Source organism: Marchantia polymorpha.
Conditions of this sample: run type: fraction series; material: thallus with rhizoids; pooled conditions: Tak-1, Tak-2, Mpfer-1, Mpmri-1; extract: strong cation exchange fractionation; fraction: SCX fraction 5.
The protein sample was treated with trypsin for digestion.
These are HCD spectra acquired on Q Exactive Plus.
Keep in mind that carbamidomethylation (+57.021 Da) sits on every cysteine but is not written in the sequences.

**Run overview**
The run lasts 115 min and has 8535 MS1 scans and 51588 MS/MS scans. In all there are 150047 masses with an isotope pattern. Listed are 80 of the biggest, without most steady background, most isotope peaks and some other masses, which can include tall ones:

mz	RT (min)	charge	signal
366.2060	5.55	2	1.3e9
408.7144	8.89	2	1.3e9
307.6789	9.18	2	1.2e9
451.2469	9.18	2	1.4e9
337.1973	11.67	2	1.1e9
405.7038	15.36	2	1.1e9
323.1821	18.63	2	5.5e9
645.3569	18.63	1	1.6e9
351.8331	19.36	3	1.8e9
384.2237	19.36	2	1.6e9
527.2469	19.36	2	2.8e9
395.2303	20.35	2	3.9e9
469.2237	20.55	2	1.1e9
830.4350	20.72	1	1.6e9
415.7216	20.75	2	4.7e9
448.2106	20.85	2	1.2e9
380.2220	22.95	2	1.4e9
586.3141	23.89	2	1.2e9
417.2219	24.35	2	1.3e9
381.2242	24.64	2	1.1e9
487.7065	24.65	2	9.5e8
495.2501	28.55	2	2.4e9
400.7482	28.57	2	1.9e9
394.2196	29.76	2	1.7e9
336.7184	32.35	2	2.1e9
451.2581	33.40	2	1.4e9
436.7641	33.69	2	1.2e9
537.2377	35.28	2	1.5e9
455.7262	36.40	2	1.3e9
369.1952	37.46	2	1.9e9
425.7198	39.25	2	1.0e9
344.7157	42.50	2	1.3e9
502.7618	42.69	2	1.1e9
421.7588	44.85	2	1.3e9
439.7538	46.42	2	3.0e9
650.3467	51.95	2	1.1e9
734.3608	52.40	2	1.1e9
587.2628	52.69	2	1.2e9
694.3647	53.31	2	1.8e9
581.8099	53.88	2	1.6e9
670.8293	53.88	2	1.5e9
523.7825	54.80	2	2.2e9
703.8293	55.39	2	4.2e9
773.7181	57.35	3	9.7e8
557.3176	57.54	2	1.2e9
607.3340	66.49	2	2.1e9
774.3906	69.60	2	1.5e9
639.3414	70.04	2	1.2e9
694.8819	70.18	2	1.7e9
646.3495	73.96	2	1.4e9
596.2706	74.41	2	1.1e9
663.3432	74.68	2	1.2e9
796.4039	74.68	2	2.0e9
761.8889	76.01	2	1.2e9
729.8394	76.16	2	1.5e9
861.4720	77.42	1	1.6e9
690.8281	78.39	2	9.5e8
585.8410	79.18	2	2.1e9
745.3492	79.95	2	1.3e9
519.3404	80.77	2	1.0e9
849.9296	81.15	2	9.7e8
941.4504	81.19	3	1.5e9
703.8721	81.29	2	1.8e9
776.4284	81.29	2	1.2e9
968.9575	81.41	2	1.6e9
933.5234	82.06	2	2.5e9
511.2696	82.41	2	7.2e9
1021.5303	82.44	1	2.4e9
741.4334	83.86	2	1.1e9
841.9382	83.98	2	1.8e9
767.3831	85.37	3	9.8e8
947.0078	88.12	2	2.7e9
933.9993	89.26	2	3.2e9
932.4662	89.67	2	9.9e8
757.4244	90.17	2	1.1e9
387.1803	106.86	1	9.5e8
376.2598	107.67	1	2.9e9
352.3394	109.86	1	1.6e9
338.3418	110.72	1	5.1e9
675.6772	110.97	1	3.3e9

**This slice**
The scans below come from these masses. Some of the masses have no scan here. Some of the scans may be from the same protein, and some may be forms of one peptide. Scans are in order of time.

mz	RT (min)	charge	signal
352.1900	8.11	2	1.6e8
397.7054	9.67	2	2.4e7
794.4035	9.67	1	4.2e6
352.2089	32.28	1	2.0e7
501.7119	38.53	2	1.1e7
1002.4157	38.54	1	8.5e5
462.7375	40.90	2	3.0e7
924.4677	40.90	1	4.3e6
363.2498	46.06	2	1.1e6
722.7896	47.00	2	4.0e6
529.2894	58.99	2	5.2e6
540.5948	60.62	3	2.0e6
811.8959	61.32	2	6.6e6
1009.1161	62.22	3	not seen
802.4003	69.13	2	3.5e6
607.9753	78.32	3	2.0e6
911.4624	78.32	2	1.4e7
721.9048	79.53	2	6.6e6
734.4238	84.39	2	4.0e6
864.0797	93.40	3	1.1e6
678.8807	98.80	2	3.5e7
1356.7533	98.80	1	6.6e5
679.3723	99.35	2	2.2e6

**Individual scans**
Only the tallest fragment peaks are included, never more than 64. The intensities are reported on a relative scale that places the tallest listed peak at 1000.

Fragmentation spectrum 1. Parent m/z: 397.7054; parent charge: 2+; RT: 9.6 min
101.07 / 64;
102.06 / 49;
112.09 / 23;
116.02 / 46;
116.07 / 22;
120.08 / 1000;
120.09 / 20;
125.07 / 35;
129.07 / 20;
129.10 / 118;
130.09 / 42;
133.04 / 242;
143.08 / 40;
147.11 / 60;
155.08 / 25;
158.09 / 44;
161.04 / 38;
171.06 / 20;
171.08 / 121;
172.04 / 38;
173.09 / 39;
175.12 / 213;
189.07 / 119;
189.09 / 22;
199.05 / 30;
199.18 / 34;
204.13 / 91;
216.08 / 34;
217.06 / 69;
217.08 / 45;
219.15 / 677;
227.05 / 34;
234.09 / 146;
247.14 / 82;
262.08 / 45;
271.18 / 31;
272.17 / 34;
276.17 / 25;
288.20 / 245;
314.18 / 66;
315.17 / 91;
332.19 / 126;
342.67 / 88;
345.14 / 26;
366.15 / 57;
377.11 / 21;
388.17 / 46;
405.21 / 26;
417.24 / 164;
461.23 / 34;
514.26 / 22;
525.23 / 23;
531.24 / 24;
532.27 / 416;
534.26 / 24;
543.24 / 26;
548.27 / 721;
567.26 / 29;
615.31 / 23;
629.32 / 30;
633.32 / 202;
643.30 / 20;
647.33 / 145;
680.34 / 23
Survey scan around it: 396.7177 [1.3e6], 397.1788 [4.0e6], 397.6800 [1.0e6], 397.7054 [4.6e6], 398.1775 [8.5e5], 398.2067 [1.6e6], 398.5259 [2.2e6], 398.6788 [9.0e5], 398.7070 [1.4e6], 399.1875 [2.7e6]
Matches:
1. FVSEQGK - almost certain, 99%
Annotated peaks:
imm Q 101.07
imm E 102.06
imm F 120.08
y1-H2O 129.10
y1-NH3 130.09
y1 147.11
int SE-CO 189.09
y2 204.13
int SE 217.08
a2 219.15
b2 247.14
y3-H2O 314.18
y3-NH3 315.17
y3 332.19
int SEQ 345.14
y4 461.23
y5-NH3 531.24
y5 548.27
y6-H2O 629.32
y6 647.33

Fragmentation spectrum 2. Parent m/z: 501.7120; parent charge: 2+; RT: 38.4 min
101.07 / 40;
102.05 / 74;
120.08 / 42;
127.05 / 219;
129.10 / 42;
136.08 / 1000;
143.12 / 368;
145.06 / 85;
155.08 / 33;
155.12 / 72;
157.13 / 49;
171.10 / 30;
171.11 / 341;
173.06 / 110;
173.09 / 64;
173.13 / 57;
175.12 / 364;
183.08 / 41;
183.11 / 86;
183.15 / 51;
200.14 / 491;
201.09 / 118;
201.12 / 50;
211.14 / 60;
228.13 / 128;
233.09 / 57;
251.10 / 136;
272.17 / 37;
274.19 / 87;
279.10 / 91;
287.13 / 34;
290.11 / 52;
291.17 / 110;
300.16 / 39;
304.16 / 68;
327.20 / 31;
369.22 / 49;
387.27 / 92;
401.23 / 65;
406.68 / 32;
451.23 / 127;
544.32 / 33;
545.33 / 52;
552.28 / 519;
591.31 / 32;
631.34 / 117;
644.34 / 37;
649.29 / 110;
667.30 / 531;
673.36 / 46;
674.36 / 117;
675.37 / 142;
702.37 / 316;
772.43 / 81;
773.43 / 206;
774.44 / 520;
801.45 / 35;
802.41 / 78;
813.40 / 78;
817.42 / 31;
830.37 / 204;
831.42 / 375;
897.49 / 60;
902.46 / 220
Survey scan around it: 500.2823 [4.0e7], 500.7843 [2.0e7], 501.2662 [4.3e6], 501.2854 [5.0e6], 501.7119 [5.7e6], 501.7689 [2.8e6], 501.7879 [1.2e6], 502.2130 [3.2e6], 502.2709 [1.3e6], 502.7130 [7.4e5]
Matches:
1. GDYDTFER - almost certain, 99%
Annotated peaks:
imm E 102.05
imm F 120.08
imm Y 136.08
a2 145.06
b2 173.06
y1 175.12
y2-NH3 287.13
y2 304.16
y6-H2O++ 406.68
y3 451.23
y4 552.28
y5-H2O 649.29
y5 667.30
y6 830.37
Looks chimeric with: NIVEQAAVR, 2+, precursor 500.28. Ions: b2 228.13, y2 274.19, b3 327.20, y5 544.32, y6 673.36, y7 772.43

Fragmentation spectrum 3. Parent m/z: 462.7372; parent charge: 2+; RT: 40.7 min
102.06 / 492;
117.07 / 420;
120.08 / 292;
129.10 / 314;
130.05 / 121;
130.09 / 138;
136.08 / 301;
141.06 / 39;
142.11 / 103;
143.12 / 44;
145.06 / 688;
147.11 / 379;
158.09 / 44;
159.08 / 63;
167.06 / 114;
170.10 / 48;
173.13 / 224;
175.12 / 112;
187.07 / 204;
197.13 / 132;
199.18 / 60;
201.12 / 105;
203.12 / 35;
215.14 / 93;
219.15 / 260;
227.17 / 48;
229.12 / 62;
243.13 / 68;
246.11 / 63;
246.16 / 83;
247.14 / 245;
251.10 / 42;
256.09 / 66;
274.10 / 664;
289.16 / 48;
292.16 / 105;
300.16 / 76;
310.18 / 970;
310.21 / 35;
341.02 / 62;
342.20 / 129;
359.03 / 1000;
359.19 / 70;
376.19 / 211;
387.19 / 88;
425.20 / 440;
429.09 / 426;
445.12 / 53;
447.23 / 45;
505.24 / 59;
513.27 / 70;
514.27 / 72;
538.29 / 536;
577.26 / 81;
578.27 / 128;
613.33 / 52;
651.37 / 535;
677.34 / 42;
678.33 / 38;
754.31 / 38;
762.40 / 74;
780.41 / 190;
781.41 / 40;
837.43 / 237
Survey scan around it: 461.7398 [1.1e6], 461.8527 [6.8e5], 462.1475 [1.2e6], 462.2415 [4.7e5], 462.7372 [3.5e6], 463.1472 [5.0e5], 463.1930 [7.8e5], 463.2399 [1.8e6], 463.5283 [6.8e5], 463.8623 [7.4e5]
Matches:
1. SGEIIDYK - almost certain, 99%
Annotated peaks:
imm E 102.06
a2 117.07
y1-H2O 129.10
y1-NH3 130.09
imm Y 136.08
b2 145.06
y1 147.11
int GE-CO 159.08
int GE 187.07
int II-CO 199.18
int ID-CO 201.12
int EI-CO 215.14
int II 227.17
int ID 229.12
int EI 243.13
a3 246.11
b3-H2O 256.09
b3 274.10
y2-H2O 292.16
int GEI 300.16
y2 310.18
int IID 342.20
a4 359.19
b4 387.19
y3 425.20
y4 538.29
y5 651.37
y6-H2O 762.40
y6 780.41
y7 837.43

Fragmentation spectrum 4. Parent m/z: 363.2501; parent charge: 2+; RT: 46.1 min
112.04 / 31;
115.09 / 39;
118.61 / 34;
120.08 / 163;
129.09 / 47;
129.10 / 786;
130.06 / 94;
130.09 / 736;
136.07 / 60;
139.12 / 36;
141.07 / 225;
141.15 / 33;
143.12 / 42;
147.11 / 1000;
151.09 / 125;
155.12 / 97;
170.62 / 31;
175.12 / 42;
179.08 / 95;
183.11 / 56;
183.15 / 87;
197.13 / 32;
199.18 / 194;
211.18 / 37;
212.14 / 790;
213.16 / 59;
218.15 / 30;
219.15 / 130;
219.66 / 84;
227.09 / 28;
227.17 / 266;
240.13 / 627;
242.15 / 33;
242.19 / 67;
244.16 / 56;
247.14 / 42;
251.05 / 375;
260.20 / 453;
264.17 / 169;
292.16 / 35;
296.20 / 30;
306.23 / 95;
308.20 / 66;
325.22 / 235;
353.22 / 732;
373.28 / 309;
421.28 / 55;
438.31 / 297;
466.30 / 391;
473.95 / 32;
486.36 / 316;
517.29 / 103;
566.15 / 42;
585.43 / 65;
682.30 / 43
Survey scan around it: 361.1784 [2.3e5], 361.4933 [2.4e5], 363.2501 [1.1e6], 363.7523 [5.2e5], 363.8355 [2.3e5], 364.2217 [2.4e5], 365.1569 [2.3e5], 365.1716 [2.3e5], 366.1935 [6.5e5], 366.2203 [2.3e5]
Matches: no reliable match

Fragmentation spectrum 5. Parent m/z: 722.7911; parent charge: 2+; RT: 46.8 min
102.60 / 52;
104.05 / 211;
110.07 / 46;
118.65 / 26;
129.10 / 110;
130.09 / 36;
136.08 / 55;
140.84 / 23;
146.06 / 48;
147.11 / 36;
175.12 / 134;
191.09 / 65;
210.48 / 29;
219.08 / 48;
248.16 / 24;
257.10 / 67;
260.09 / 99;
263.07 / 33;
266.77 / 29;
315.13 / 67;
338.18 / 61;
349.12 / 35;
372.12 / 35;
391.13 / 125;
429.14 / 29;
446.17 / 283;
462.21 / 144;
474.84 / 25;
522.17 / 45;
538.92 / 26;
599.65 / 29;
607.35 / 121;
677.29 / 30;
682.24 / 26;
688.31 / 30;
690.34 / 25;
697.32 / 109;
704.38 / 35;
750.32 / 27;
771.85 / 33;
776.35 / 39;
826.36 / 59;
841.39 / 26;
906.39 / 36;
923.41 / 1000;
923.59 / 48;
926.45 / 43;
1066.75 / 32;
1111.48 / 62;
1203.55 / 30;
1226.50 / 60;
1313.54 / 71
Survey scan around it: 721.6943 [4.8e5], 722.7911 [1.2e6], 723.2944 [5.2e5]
Matches:
1. MSDGMPETEEYR - almost certain, 99%
Annotated peaks:
imm M 104.05
imm Y 136.08
y1 175.12
a2 191.09
b2 219.08
int SDG 260.09
y2 338.18
b4 391.13
y7++ 462.21
b5 522.17
y5 697.32
y6 826.36
y7-NH3 906.39
y7 923.41
y9 1111.48
y10 1226.50
y11 1313.54

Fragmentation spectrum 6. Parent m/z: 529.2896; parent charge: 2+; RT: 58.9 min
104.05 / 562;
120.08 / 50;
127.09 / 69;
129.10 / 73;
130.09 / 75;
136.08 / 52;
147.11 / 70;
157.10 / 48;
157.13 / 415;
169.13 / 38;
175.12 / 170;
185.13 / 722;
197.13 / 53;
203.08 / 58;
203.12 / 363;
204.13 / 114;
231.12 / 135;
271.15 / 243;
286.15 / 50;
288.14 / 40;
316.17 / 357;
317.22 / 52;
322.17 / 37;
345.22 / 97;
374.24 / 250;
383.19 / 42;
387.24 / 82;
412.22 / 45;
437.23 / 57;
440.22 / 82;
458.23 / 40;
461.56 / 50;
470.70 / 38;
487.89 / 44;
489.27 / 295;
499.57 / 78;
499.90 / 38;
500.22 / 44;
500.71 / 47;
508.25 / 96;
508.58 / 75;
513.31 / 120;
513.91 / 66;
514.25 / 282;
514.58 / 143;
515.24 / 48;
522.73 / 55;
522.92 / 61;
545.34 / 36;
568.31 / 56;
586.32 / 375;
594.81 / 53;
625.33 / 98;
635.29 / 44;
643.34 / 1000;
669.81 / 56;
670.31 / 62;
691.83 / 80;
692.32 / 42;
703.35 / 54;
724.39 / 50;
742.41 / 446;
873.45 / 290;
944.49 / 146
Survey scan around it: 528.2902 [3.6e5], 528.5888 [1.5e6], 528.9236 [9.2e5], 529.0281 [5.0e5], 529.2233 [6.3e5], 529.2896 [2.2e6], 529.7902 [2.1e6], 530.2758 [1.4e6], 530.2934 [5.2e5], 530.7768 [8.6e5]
Matches:
1. LAMVGPN[Deamidated]GIGK - almost certain, 99%
Annotated peaks:
imm M 104.05
y1-H2O 129.10
y1-NH3 130.09
y1 147.11
int VG 157.10
a2 157.13
b2 185.13
int AM 203.08
int MV-CO 203.12
y2 204.13
int MV 231.12
int MVG 288.14
b3 316.17
y3 317.22
y7++ 322.17
y4 374.24
int PN[Deamidated]GI 383.19
y9++ 437.23
y5 489.27
y6 586.32
y7 643.34
y8 742.41
y9 873.45
y10 944.49

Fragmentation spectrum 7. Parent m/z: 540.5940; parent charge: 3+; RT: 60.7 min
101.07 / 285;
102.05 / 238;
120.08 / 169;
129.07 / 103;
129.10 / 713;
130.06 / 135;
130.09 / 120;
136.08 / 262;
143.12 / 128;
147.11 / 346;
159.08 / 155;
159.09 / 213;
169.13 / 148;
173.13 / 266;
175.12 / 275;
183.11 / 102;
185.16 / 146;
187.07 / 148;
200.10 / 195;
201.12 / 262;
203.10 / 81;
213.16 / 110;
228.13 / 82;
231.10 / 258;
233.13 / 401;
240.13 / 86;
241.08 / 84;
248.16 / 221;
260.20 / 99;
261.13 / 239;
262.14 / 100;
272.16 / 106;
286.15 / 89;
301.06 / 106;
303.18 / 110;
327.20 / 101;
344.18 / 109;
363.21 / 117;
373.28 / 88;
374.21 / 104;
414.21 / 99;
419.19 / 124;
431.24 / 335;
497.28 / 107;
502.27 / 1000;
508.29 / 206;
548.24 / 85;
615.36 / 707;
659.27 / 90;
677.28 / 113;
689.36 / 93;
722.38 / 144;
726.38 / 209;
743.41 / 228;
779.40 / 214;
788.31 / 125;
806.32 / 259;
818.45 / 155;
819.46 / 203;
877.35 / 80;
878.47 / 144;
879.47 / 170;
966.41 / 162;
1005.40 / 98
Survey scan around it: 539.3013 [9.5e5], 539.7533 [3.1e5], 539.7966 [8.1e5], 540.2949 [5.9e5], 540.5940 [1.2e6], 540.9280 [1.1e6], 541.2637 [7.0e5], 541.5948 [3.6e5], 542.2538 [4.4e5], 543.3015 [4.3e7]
Matches:
1. SALM[Oxidation]EEEAQLAQQR - almost certain, 99%
Annotated peaks:
imm Q 101.07
imm E 102.05
b2 159.08
y1 175.12
b3 272.16
y2-NH3 286.15
y2 303.18
y3-NH3 414.21
b4 419.19
y3 431.24
y4 502.27
b5 548.24
y5 615.36
b6-H2O 659.27
b6 677.28
y6-NH3 726.38
y6 743.41
b7-H2O 788.31
b7 806.32
b8 877.35
b9 1005.40

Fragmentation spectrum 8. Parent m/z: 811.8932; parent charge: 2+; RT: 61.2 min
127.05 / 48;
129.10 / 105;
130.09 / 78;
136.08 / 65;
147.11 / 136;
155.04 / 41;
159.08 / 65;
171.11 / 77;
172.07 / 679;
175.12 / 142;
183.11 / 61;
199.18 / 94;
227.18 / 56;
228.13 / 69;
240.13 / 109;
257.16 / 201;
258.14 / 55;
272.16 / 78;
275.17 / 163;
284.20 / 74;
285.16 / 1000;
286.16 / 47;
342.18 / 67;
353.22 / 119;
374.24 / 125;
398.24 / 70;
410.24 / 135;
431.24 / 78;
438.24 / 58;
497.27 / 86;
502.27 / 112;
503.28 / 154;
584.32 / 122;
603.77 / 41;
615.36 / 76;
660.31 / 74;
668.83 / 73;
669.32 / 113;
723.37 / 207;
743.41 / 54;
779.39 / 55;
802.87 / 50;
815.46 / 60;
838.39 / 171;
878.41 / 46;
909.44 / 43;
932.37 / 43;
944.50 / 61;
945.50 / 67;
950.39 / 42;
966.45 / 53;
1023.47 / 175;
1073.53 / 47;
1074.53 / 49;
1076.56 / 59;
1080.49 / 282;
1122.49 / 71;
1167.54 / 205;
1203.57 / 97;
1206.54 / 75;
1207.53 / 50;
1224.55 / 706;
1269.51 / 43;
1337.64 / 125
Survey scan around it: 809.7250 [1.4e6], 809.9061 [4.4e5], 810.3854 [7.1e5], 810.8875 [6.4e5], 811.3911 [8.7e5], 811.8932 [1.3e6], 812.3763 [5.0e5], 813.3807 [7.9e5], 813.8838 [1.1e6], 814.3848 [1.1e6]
Matches:
1. GNLLGSGGGADGYEVGAK at M+1 - highly likely, 90%
Annotated peaks:
y1-H2O 129.10
y1-NH3 130.09
imm Y 136.08
y1 147.11
b2-NH3 155.04
int LG 171.11
b2 172.07
int LL-CO 199.18
int LL 227.18
int NL 228.13
a3 257.16
y3-NH3 258.14
y3 275.17
int LLG 284.20
b3 285.16
y4 374.24
b4 398.24
b5-NH3 438.24
y5 503.28
y14-H2O++ 603.77
y15-H2O++ 660.31
y15++ 669.32
y7 723.37
precursor-NH3++ 802.87
y8 838.39
y9 909.44
y10 966.45
y11 1023.47
y12 1080.49
y13 1167.54
y14-H2O 1206.54
y14-NH3 1207.53
y14 1224.55
y15 1337.64

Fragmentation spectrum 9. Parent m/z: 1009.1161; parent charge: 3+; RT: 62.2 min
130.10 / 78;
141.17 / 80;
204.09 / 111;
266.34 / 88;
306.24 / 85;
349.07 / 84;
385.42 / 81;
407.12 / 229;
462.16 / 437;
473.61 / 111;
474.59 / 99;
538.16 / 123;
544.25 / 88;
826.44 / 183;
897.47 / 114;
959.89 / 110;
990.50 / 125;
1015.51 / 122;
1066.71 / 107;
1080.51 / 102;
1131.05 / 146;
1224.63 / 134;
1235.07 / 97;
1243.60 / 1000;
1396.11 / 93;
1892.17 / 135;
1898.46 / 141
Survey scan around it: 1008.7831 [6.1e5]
Matches:
1. M[Oxidation]SDGMPETEEYRTQEPTQAPPQISER at M+2 - about even, 50%
2. other - about even, 50%
Annotated peaks:
b4 407.12
b5 538.16
y7 826.44
y8 897.47
y17++ 1015.51
y21-NH3++ 1235.07
y21++ 1243.60

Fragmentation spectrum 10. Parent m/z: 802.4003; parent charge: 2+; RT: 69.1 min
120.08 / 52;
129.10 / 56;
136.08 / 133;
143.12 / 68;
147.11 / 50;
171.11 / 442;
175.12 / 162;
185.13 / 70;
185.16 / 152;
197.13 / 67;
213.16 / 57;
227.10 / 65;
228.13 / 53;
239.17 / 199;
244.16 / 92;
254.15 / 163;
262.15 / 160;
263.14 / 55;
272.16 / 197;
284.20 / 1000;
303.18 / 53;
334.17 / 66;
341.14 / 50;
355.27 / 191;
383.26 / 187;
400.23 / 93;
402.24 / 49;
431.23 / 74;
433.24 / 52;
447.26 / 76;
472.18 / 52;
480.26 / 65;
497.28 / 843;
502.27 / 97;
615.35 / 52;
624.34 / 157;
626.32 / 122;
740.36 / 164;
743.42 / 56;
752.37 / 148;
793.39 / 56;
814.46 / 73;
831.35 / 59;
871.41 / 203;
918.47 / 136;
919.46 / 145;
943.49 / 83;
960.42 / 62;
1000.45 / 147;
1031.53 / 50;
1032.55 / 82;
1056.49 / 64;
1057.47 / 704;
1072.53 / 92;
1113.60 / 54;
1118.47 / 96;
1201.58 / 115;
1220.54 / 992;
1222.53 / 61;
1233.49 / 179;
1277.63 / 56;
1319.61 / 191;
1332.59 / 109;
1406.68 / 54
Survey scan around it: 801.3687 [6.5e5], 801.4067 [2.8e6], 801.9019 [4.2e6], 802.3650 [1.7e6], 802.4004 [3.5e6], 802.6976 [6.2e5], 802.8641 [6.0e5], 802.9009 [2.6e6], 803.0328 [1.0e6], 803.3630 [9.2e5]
Relative to scan 7, the neutral mass is about 15.97 Da lighter. The peaks in common include scan 7's b3, y1, y2, y3, y4, y5 and y6.
Matches:
1. SALMEEEAQLAQQR - highly likely, 90%
Annotated peaks:
y1 175.12
a3 244.16
b3-H2O 254.15
b3 272.16
y2 303.18
y3 431.23
y4 502.27
y5 615.35
y6 743.42
precursor-H2O++ 793.39
y7 814.46
y8 943.49
y9 1072.53
y10 1201.58

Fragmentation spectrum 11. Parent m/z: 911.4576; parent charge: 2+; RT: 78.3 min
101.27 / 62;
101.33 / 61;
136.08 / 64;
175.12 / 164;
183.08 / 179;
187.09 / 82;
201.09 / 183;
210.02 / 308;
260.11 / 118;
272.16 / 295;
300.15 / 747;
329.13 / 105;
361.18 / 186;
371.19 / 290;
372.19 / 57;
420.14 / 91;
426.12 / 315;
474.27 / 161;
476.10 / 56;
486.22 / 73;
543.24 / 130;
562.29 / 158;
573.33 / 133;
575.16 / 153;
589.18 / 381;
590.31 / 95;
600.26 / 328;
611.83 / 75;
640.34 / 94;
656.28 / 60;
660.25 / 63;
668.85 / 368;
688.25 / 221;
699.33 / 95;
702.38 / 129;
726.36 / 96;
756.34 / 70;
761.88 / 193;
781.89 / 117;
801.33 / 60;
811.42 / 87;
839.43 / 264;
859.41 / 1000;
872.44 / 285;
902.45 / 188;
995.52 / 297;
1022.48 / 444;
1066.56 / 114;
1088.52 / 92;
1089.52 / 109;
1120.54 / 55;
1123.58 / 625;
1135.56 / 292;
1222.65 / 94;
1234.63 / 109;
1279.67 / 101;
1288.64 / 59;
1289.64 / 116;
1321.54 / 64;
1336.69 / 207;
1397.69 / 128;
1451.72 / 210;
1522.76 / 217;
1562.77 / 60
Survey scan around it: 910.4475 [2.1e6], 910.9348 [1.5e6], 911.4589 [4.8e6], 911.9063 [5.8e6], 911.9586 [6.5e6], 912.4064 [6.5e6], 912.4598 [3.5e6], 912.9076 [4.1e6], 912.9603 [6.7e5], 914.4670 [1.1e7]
Matches:
1. [Acetyl]-SAVADGGVGAGVHEVLGER - almost certain, 99%
Annotated peaks:
y1 175.12
b2-H2O 183.08
b2 201.09
a3 272.16
b3 300.15
y3 361.18
b4 371.19
y4 474.27
b5 486.22
b6 543.24
y11++ 562.29
y5 573.33
b7 600.26
y12++ 611.83
y13++ 640.34
y14++ 668.85
b8 699.33
y6 702.38
y15++ 726.36
b9 756.34
y16++ 761.88
y17++ 811.42
y7 839.43
precursor-H2O++ 902.45
y9 995.52
y10 1066.56
b13 1120.54
y11 1123.58
y12 1222.65
y13 1279.67
y14 1336.69
y15 1451.72
y16 1522.76

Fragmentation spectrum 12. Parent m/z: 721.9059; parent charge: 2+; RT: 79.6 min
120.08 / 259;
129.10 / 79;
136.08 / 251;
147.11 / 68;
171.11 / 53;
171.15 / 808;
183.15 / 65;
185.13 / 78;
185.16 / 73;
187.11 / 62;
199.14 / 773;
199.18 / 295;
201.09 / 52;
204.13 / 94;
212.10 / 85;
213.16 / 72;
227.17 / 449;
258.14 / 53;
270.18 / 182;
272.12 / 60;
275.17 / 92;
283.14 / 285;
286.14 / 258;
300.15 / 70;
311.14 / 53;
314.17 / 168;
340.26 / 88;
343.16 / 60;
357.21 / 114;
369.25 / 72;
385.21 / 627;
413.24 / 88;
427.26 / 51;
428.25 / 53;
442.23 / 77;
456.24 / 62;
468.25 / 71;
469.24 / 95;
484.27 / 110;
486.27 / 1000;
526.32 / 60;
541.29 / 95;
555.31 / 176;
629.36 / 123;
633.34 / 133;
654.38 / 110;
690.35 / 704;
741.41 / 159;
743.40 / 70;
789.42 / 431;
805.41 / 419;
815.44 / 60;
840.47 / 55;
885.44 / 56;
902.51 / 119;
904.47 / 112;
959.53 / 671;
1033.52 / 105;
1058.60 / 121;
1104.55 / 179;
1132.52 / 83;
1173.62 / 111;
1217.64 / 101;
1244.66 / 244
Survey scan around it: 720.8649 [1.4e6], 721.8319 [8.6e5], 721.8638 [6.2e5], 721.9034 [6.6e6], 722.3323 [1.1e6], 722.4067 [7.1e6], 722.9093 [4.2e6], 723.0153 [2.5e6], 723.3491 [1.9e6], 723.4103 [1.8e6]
Matches:
1. VVADVGLVGFPNAGK - almost certain, 99%
Annotated peaks:
imm F 120.08
y1-H2O 129.10
y1 147.11
int VA 171.11
a2 171.15
int LV-CO 185.16
y2-NH3 187.11
b2 199.14
y2 204.13
int PN 212.10
int LV 213.16
y3-NH3 258.14
b3 270.18
int DVG 272.12
y3 275.17
int VAD 286.14
int ADVG 343.16
a4 357.21
int VGLV 369.25
b4 385.21
y5-NH3 469.24
b5 484.27
y5 486.27
b6 541.29
y6 633.34
b7 654.38
y7 690.35
y8 789.42
y9 902.51
y10 959.53
y11 1058.60
y12 1173.62
y13 1244.66

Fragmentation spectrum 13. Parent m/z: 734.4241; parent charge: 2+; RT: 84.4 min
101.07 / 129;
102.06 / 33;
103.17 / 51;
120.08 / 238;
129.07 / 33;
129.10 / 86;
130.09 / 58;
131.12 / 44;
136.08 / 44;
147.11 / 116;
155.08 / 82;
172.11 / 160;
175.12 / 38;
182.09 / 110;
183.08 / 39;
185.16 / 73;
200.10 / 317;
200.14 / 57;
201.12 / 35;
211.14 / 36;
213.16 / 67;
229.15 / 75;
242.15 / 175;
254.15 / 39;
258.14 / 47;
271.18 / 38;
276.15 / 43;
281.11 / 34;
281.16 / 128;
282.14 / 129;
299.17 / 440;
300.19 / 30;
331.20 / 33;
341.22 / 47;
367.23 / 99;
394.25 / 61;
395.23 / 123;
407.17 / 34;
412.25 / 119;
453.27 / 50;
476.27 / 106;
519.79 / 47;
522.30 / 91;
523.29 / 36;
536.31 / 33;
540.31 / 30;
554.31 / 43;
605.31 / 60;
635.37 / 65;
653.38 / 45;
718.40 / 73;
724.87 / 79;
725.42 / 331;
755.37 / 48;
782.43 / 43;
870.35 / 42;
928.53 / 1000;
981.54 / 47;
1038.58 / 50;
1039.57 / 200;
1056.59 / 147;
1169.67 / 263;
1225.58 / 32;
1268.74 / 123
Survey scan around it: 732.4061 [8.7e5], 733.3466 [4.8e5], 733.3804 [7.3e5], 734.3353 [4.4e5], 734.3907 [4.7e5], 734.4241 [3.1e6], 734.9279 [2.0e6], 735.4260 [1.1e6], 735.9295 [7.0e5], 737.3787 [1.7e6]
Matches:
1. QAVLQPLLETVEK - almost certain, 99%
Annotated peaks:
a1 101.07
imm E 102.06
y1-H2O 129.10
y1-NH3 130.09
y1 147.11
a2 172.11
b2-H2O 182.09
b2-NH3 183.08
int VL-CO 185.16
b2 200.10
int TV 201.12
int PL 211.14
int VL 213.16
int LQ 242.15
y2-H2O 258.14
a3 271.18
y2 276.15
b3-H2O 281.16
b3-NH3 282.14
b3 299.17
int VLQ 341.22
b4-H2O 394.25
b4-NH3 395.23
b4 412.25
int PLLE 453.27
y4 476.27
y9-H2O++ 519.79
b5-H2O 522.30
b5-NH3 523.29
b5 540.31
int PLLET 554.31
y5 605.31
int PLLETV 653.38
y6 718.40
precursor-H2O++ 725.42
y8 928.53
y9-H2O 1038.58
y9-NH3 1039.57
y9 1056.59
y10 1169.67
y11 1268.74

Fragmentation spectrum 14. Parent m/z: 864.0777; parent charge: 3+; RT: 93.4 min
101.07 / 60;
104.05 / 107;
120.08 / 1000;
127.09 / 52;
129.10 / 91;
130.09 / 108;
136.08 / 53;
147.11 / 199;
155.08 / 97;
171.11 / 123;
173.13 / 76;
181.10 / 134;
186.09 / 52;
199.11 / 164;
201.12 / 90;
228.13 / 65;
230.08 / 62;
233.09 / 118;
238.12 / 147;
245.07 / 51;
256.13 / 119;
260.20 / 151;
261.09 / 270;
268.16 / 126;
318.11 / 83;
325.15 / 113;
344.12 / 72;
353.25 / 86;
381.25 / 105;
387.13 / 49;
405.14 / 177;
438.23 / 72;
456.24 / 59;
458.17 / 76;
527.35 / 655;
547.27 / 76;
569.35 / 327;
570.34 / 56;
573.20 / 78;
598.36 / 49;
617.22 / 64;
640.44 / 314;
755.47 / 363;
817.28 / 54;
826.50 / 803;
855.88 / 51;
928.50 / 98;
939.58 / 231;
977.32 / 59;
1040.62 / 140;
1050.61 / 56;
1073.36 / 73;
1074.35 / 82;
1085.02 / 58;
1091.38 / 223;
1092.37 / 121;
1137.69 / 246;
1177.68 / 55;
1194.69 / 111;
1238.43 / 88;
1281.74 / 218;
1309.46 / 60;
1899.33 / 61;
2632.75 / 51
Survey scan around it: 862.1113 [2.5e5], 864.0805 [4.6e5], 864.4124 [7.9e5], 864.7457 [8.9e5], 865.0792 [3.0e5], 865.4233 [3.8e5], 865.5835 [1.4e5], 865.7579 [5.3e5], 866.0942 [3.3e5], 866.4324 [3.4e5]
Matches:
1. MEGSPDMNDGGFASGPTLADLPGLIK - almost certain, 99%
Annotated peaks:
imm M 104.05
imm F 120.08
int GP-CO 127.09
y1-H2O 129.10
y1-NH3 130.09
y1 147.11
int GP 155.08
int GL 171.11
int PT-H2O 181.10
int PT 199.11
int ND 230.08
a2 233.09
int GPT-H2O 238.12
int GPT 256.13
y2 260.20
b2 261.09
int LPG 268.16
b3 318.11
int NDGG 344.12
int LPGL 381.25
b4-H2O 387.13
b4 405.14
y5 527.35
y11++ 569.35
int PDMND 573.20
b6 617.22
y6 640.44
y7 755.47
y8 826.50
y9 939.58
b9 977.32
y10 1040.62
b11-H2O 1073.36
b11-NH3 1074.35
y22-NH3++ 1085.02
b11 1091.38
y11 1137.69
y12-NH3 1177.68
y12 1194.69
b12 1238.43
y13 1281.74
b13 1309.46

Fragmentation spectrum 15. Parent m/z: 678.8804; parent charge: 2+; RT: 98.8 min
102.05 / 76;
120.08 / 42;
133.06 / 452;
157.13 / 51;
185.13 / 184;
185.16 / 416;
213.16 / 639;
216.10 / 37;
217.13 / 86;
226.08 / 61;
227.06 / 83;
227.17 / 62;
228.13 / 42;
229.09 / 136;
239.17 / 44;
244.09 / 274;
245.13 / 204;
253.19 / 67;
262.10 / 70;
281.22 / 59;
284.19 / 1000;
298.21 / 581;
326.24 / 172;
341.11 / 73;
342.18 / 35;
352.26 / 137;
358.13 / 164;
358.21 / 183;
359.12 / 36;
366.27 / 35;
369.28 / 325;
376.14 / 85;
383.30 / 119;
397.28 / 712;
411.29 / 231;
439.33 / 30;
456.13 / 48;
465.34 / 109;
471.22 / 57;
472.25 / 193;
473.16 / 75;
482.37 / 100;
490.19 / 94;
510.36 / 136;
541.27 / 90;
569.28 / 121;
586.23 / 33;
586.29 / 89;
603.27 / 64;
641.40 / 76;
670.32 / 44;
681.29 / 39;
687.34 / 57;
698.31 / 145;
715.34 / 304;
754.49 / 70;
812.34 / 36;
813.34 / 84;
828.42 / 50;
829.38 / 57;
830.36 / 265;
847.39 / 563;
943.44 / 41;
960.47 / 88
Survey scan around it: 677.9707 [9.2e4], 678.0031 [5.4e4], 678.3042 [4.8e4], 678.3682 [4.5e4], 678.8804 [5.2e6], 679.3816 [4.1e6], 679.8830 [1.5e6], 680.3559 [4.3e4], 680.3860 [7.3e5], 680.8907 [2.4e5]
Matches:
1. VLALLPFLNNEN - almost certain, 99%
Annotated peaks:
imm E 102.05
imm F 120.08
y1 133.06
int LA-CO 157.13
int LA 185.13
a2 185.16
b2 213.16
int PF-CO 217.13
int LL 227.17
int LN 228.13
int NN 229.09
y2-H2O 244.09
int PF 245.13
y2 262.10
b3 284.19
int LAL 298.21
int LNN 342.18
y3-H2O 358.13
int LPF 358.21
y3-NH3 359.12
a4 369.28
y3 376.14
b4 397.28
int LALL 411.29
int LNNE 471.22
int PFLN 472.25
y4-NH3 473.16
a5 482.37
y4 490.19
b5 510.36
int PFLNN 586.29
y5 603.27
int PFLNNE 715.34
b7 754.49
y7-H2O 829.38
y7-NH3 830.36
y7 847.39
y8-NH3 943.44
y8 960.47

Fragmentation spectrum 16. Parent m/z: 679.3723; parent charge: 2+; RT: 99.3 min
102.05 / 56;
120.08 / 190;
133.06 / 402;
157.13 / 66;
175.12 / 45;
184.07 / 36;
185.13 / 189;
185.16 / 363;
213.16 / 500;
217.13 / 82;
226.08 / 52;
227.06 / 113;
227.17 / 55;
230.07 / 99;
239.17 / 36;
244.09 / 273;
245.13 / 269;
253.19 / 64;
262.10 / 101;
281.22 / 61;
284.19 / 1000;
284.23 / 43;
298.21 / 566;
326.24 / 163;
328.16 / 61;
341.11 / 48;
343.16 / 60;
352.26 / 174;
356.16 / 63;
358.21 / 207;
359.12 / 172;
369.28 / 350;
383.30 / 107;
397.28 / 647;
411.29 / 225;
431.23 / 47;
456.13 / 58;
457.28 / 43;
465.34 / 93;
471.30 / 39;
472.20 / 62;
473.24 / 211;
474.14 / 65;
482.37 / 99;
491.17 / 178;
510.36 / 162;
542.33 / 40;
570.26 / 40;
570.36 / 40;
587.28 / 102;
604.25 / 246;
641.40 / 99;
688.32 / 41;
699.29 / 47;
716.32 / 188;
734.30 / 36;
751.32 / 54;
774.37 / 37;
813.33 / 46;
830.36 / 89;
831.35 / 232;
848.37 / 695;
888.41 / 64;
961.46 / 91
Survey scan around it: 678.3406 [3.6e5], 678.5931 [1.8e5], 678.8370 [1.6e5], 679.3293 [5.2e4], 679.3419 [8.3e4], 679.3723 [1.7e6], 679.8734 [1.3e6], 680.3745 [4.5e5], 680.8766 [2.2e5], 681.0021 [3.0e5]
Relative to scan 15, this peptide measures about 0.98 Da heavier. Recurring here: scan 15's b2, b3, b4, b5, y1 and y2. Shifted by that mass: that scan's y4 to 491.17, y5 to 604.25, y7 to 848.37, y8 to 961.46.
Matches:
1. VLALLPFLN[Deamidated]NEN - more likely than not, 65%
2. VLALLPFLNN[Deamidated]EN - less likely, 30%
The doubt is over which residue is modified.
Annotated peaks, taking the likeliest candidate:
imm E 102.05
imm F 120.08
y1 133.06
int LA-CO 157.13
int LA 185.13
a2 185.16
b2 213.16
int PF-CO 217.13
int LL 227.17
int N[Deamidated]N 230.07
y2-H2O 244.09
int PF 245.13
y2 262.10
b3 284.19
int LAL 298.21
int LN[Deamidated]N 343.16
int LPF 358.21
y3-NH3 359.12
a4 369.28
b4 397.28
int LALL 411.29
int LLPF 471.30
int LN[Deamidated]NE 472.20
int PFLN[Deamidated] 473.24
y4-NH3 474.14
y4 491.17
b5 510.36
int PFLN[Deamidated]N 587.28
y5 604.25
int PFLN[Deamidated]NE 716.32
y6 751.32
y7-H2O 830.36
y7-NH3 831.35
y7 848.37
y8 961.46

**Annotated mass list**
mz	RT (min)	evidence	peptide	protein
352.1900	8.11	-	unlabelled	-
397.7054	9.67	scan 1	FVSEQGK	rps18
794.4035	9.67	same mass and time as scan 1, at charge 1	FVSEQGK	rps18
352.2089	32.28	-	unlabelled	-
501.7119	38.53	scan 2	GDYDTFER	ABC transporter domain-containing protein (A0A176WB83)
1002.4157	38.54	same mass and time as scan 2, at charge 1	GDYDTFER	ABC transporter domain-containing protein (A0A176WB83)
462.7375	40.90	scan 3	SGEIIDYK	rps18
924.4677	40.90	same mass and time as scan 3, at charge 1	SGEIIDYK	rps18
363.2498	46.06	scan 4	unlabelled	-
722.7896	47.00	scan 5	MSDGMPETEEYR	ABC transporter domain-containing protein (A0A176WB83)
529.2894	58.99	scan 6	LAMVGPN[Deamidated]GIGK	ABC transporter domain-containing protein (A0A176WB83)
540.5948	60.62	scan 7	SALM[Oxidation]EEEAQLAQQR	ABC transporter domain-containing protein (A0A176WB83)
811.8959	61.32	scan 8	GNLLGSGGGADGYEVGAK at M+1	-
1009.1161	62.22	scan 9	M[Oxidation]SDGMPETEEYRTQEPTQAPPQISER at M+2 (uncertain)	ABC transporter domain-containing protein (A0A176WB83), if the peptide is right
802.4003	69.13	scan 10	SALMEEEAQLAQQR	ABC transporter domain-containing protein (A0A176WB83)
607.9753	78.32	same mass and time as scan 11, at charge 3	[Acetyl]-SAVADGGVGAGVHEVLGER	ABC transporter domain-containing protein (A0A176WB83)
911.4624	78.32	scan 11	[Acetyl]-SAVADGGVGAGVHEVLGER	ABC transporter domain-containing protein (A0A176WB83)
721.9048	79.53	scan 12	VVADVGLVGFPNAGK	GTP-binding protein OBGC2 (A0A176VLD5)
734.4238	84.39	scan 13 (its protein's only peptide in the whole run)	QAVLQPLLETVEK	Sacsin/Nov domain-containing protein (A0A176VUX3) (rests on one peptide)
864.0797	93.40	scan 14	MEGSPDMNDGGFASGPTLADLPGLIK	GTP-binding protein OBGC2 (A0A176VLD5)
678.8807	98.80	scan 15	VLALLPFLNNEN	rps18
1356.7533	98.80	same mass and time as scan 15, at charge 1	VLALLPFLNNEN	rps18
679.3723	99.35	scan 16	VLALLPFLN[Deamidated]NEN (site uncertain)	rps18

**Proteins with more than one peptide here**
- Scans 1, 3, 15 and 16: 3 peptides of Small ribosomal subunit protein bS18c (rps18, P06375). These scans cover residues 17-24, 32-38 and 64-75 of its 75 residues.
- Scans 2, 5, 6, 7, 10 and 11: 5 peptides of ABC transporter domain-containing protein (AXG93_4201s1400, A0A176WB83). These scans cover residues 2-20, 100-111, 263-276, 447-454 and 561-571 of its 742 residues. Scan 9 may belong here too.
- Scans 12 and 14: 2 peptides of GTP-binding protein OBGC2 (AXG93_3873s1340, A0A176VLD5). These scans cover residues 299-313 and 342-367 of its 563 residues.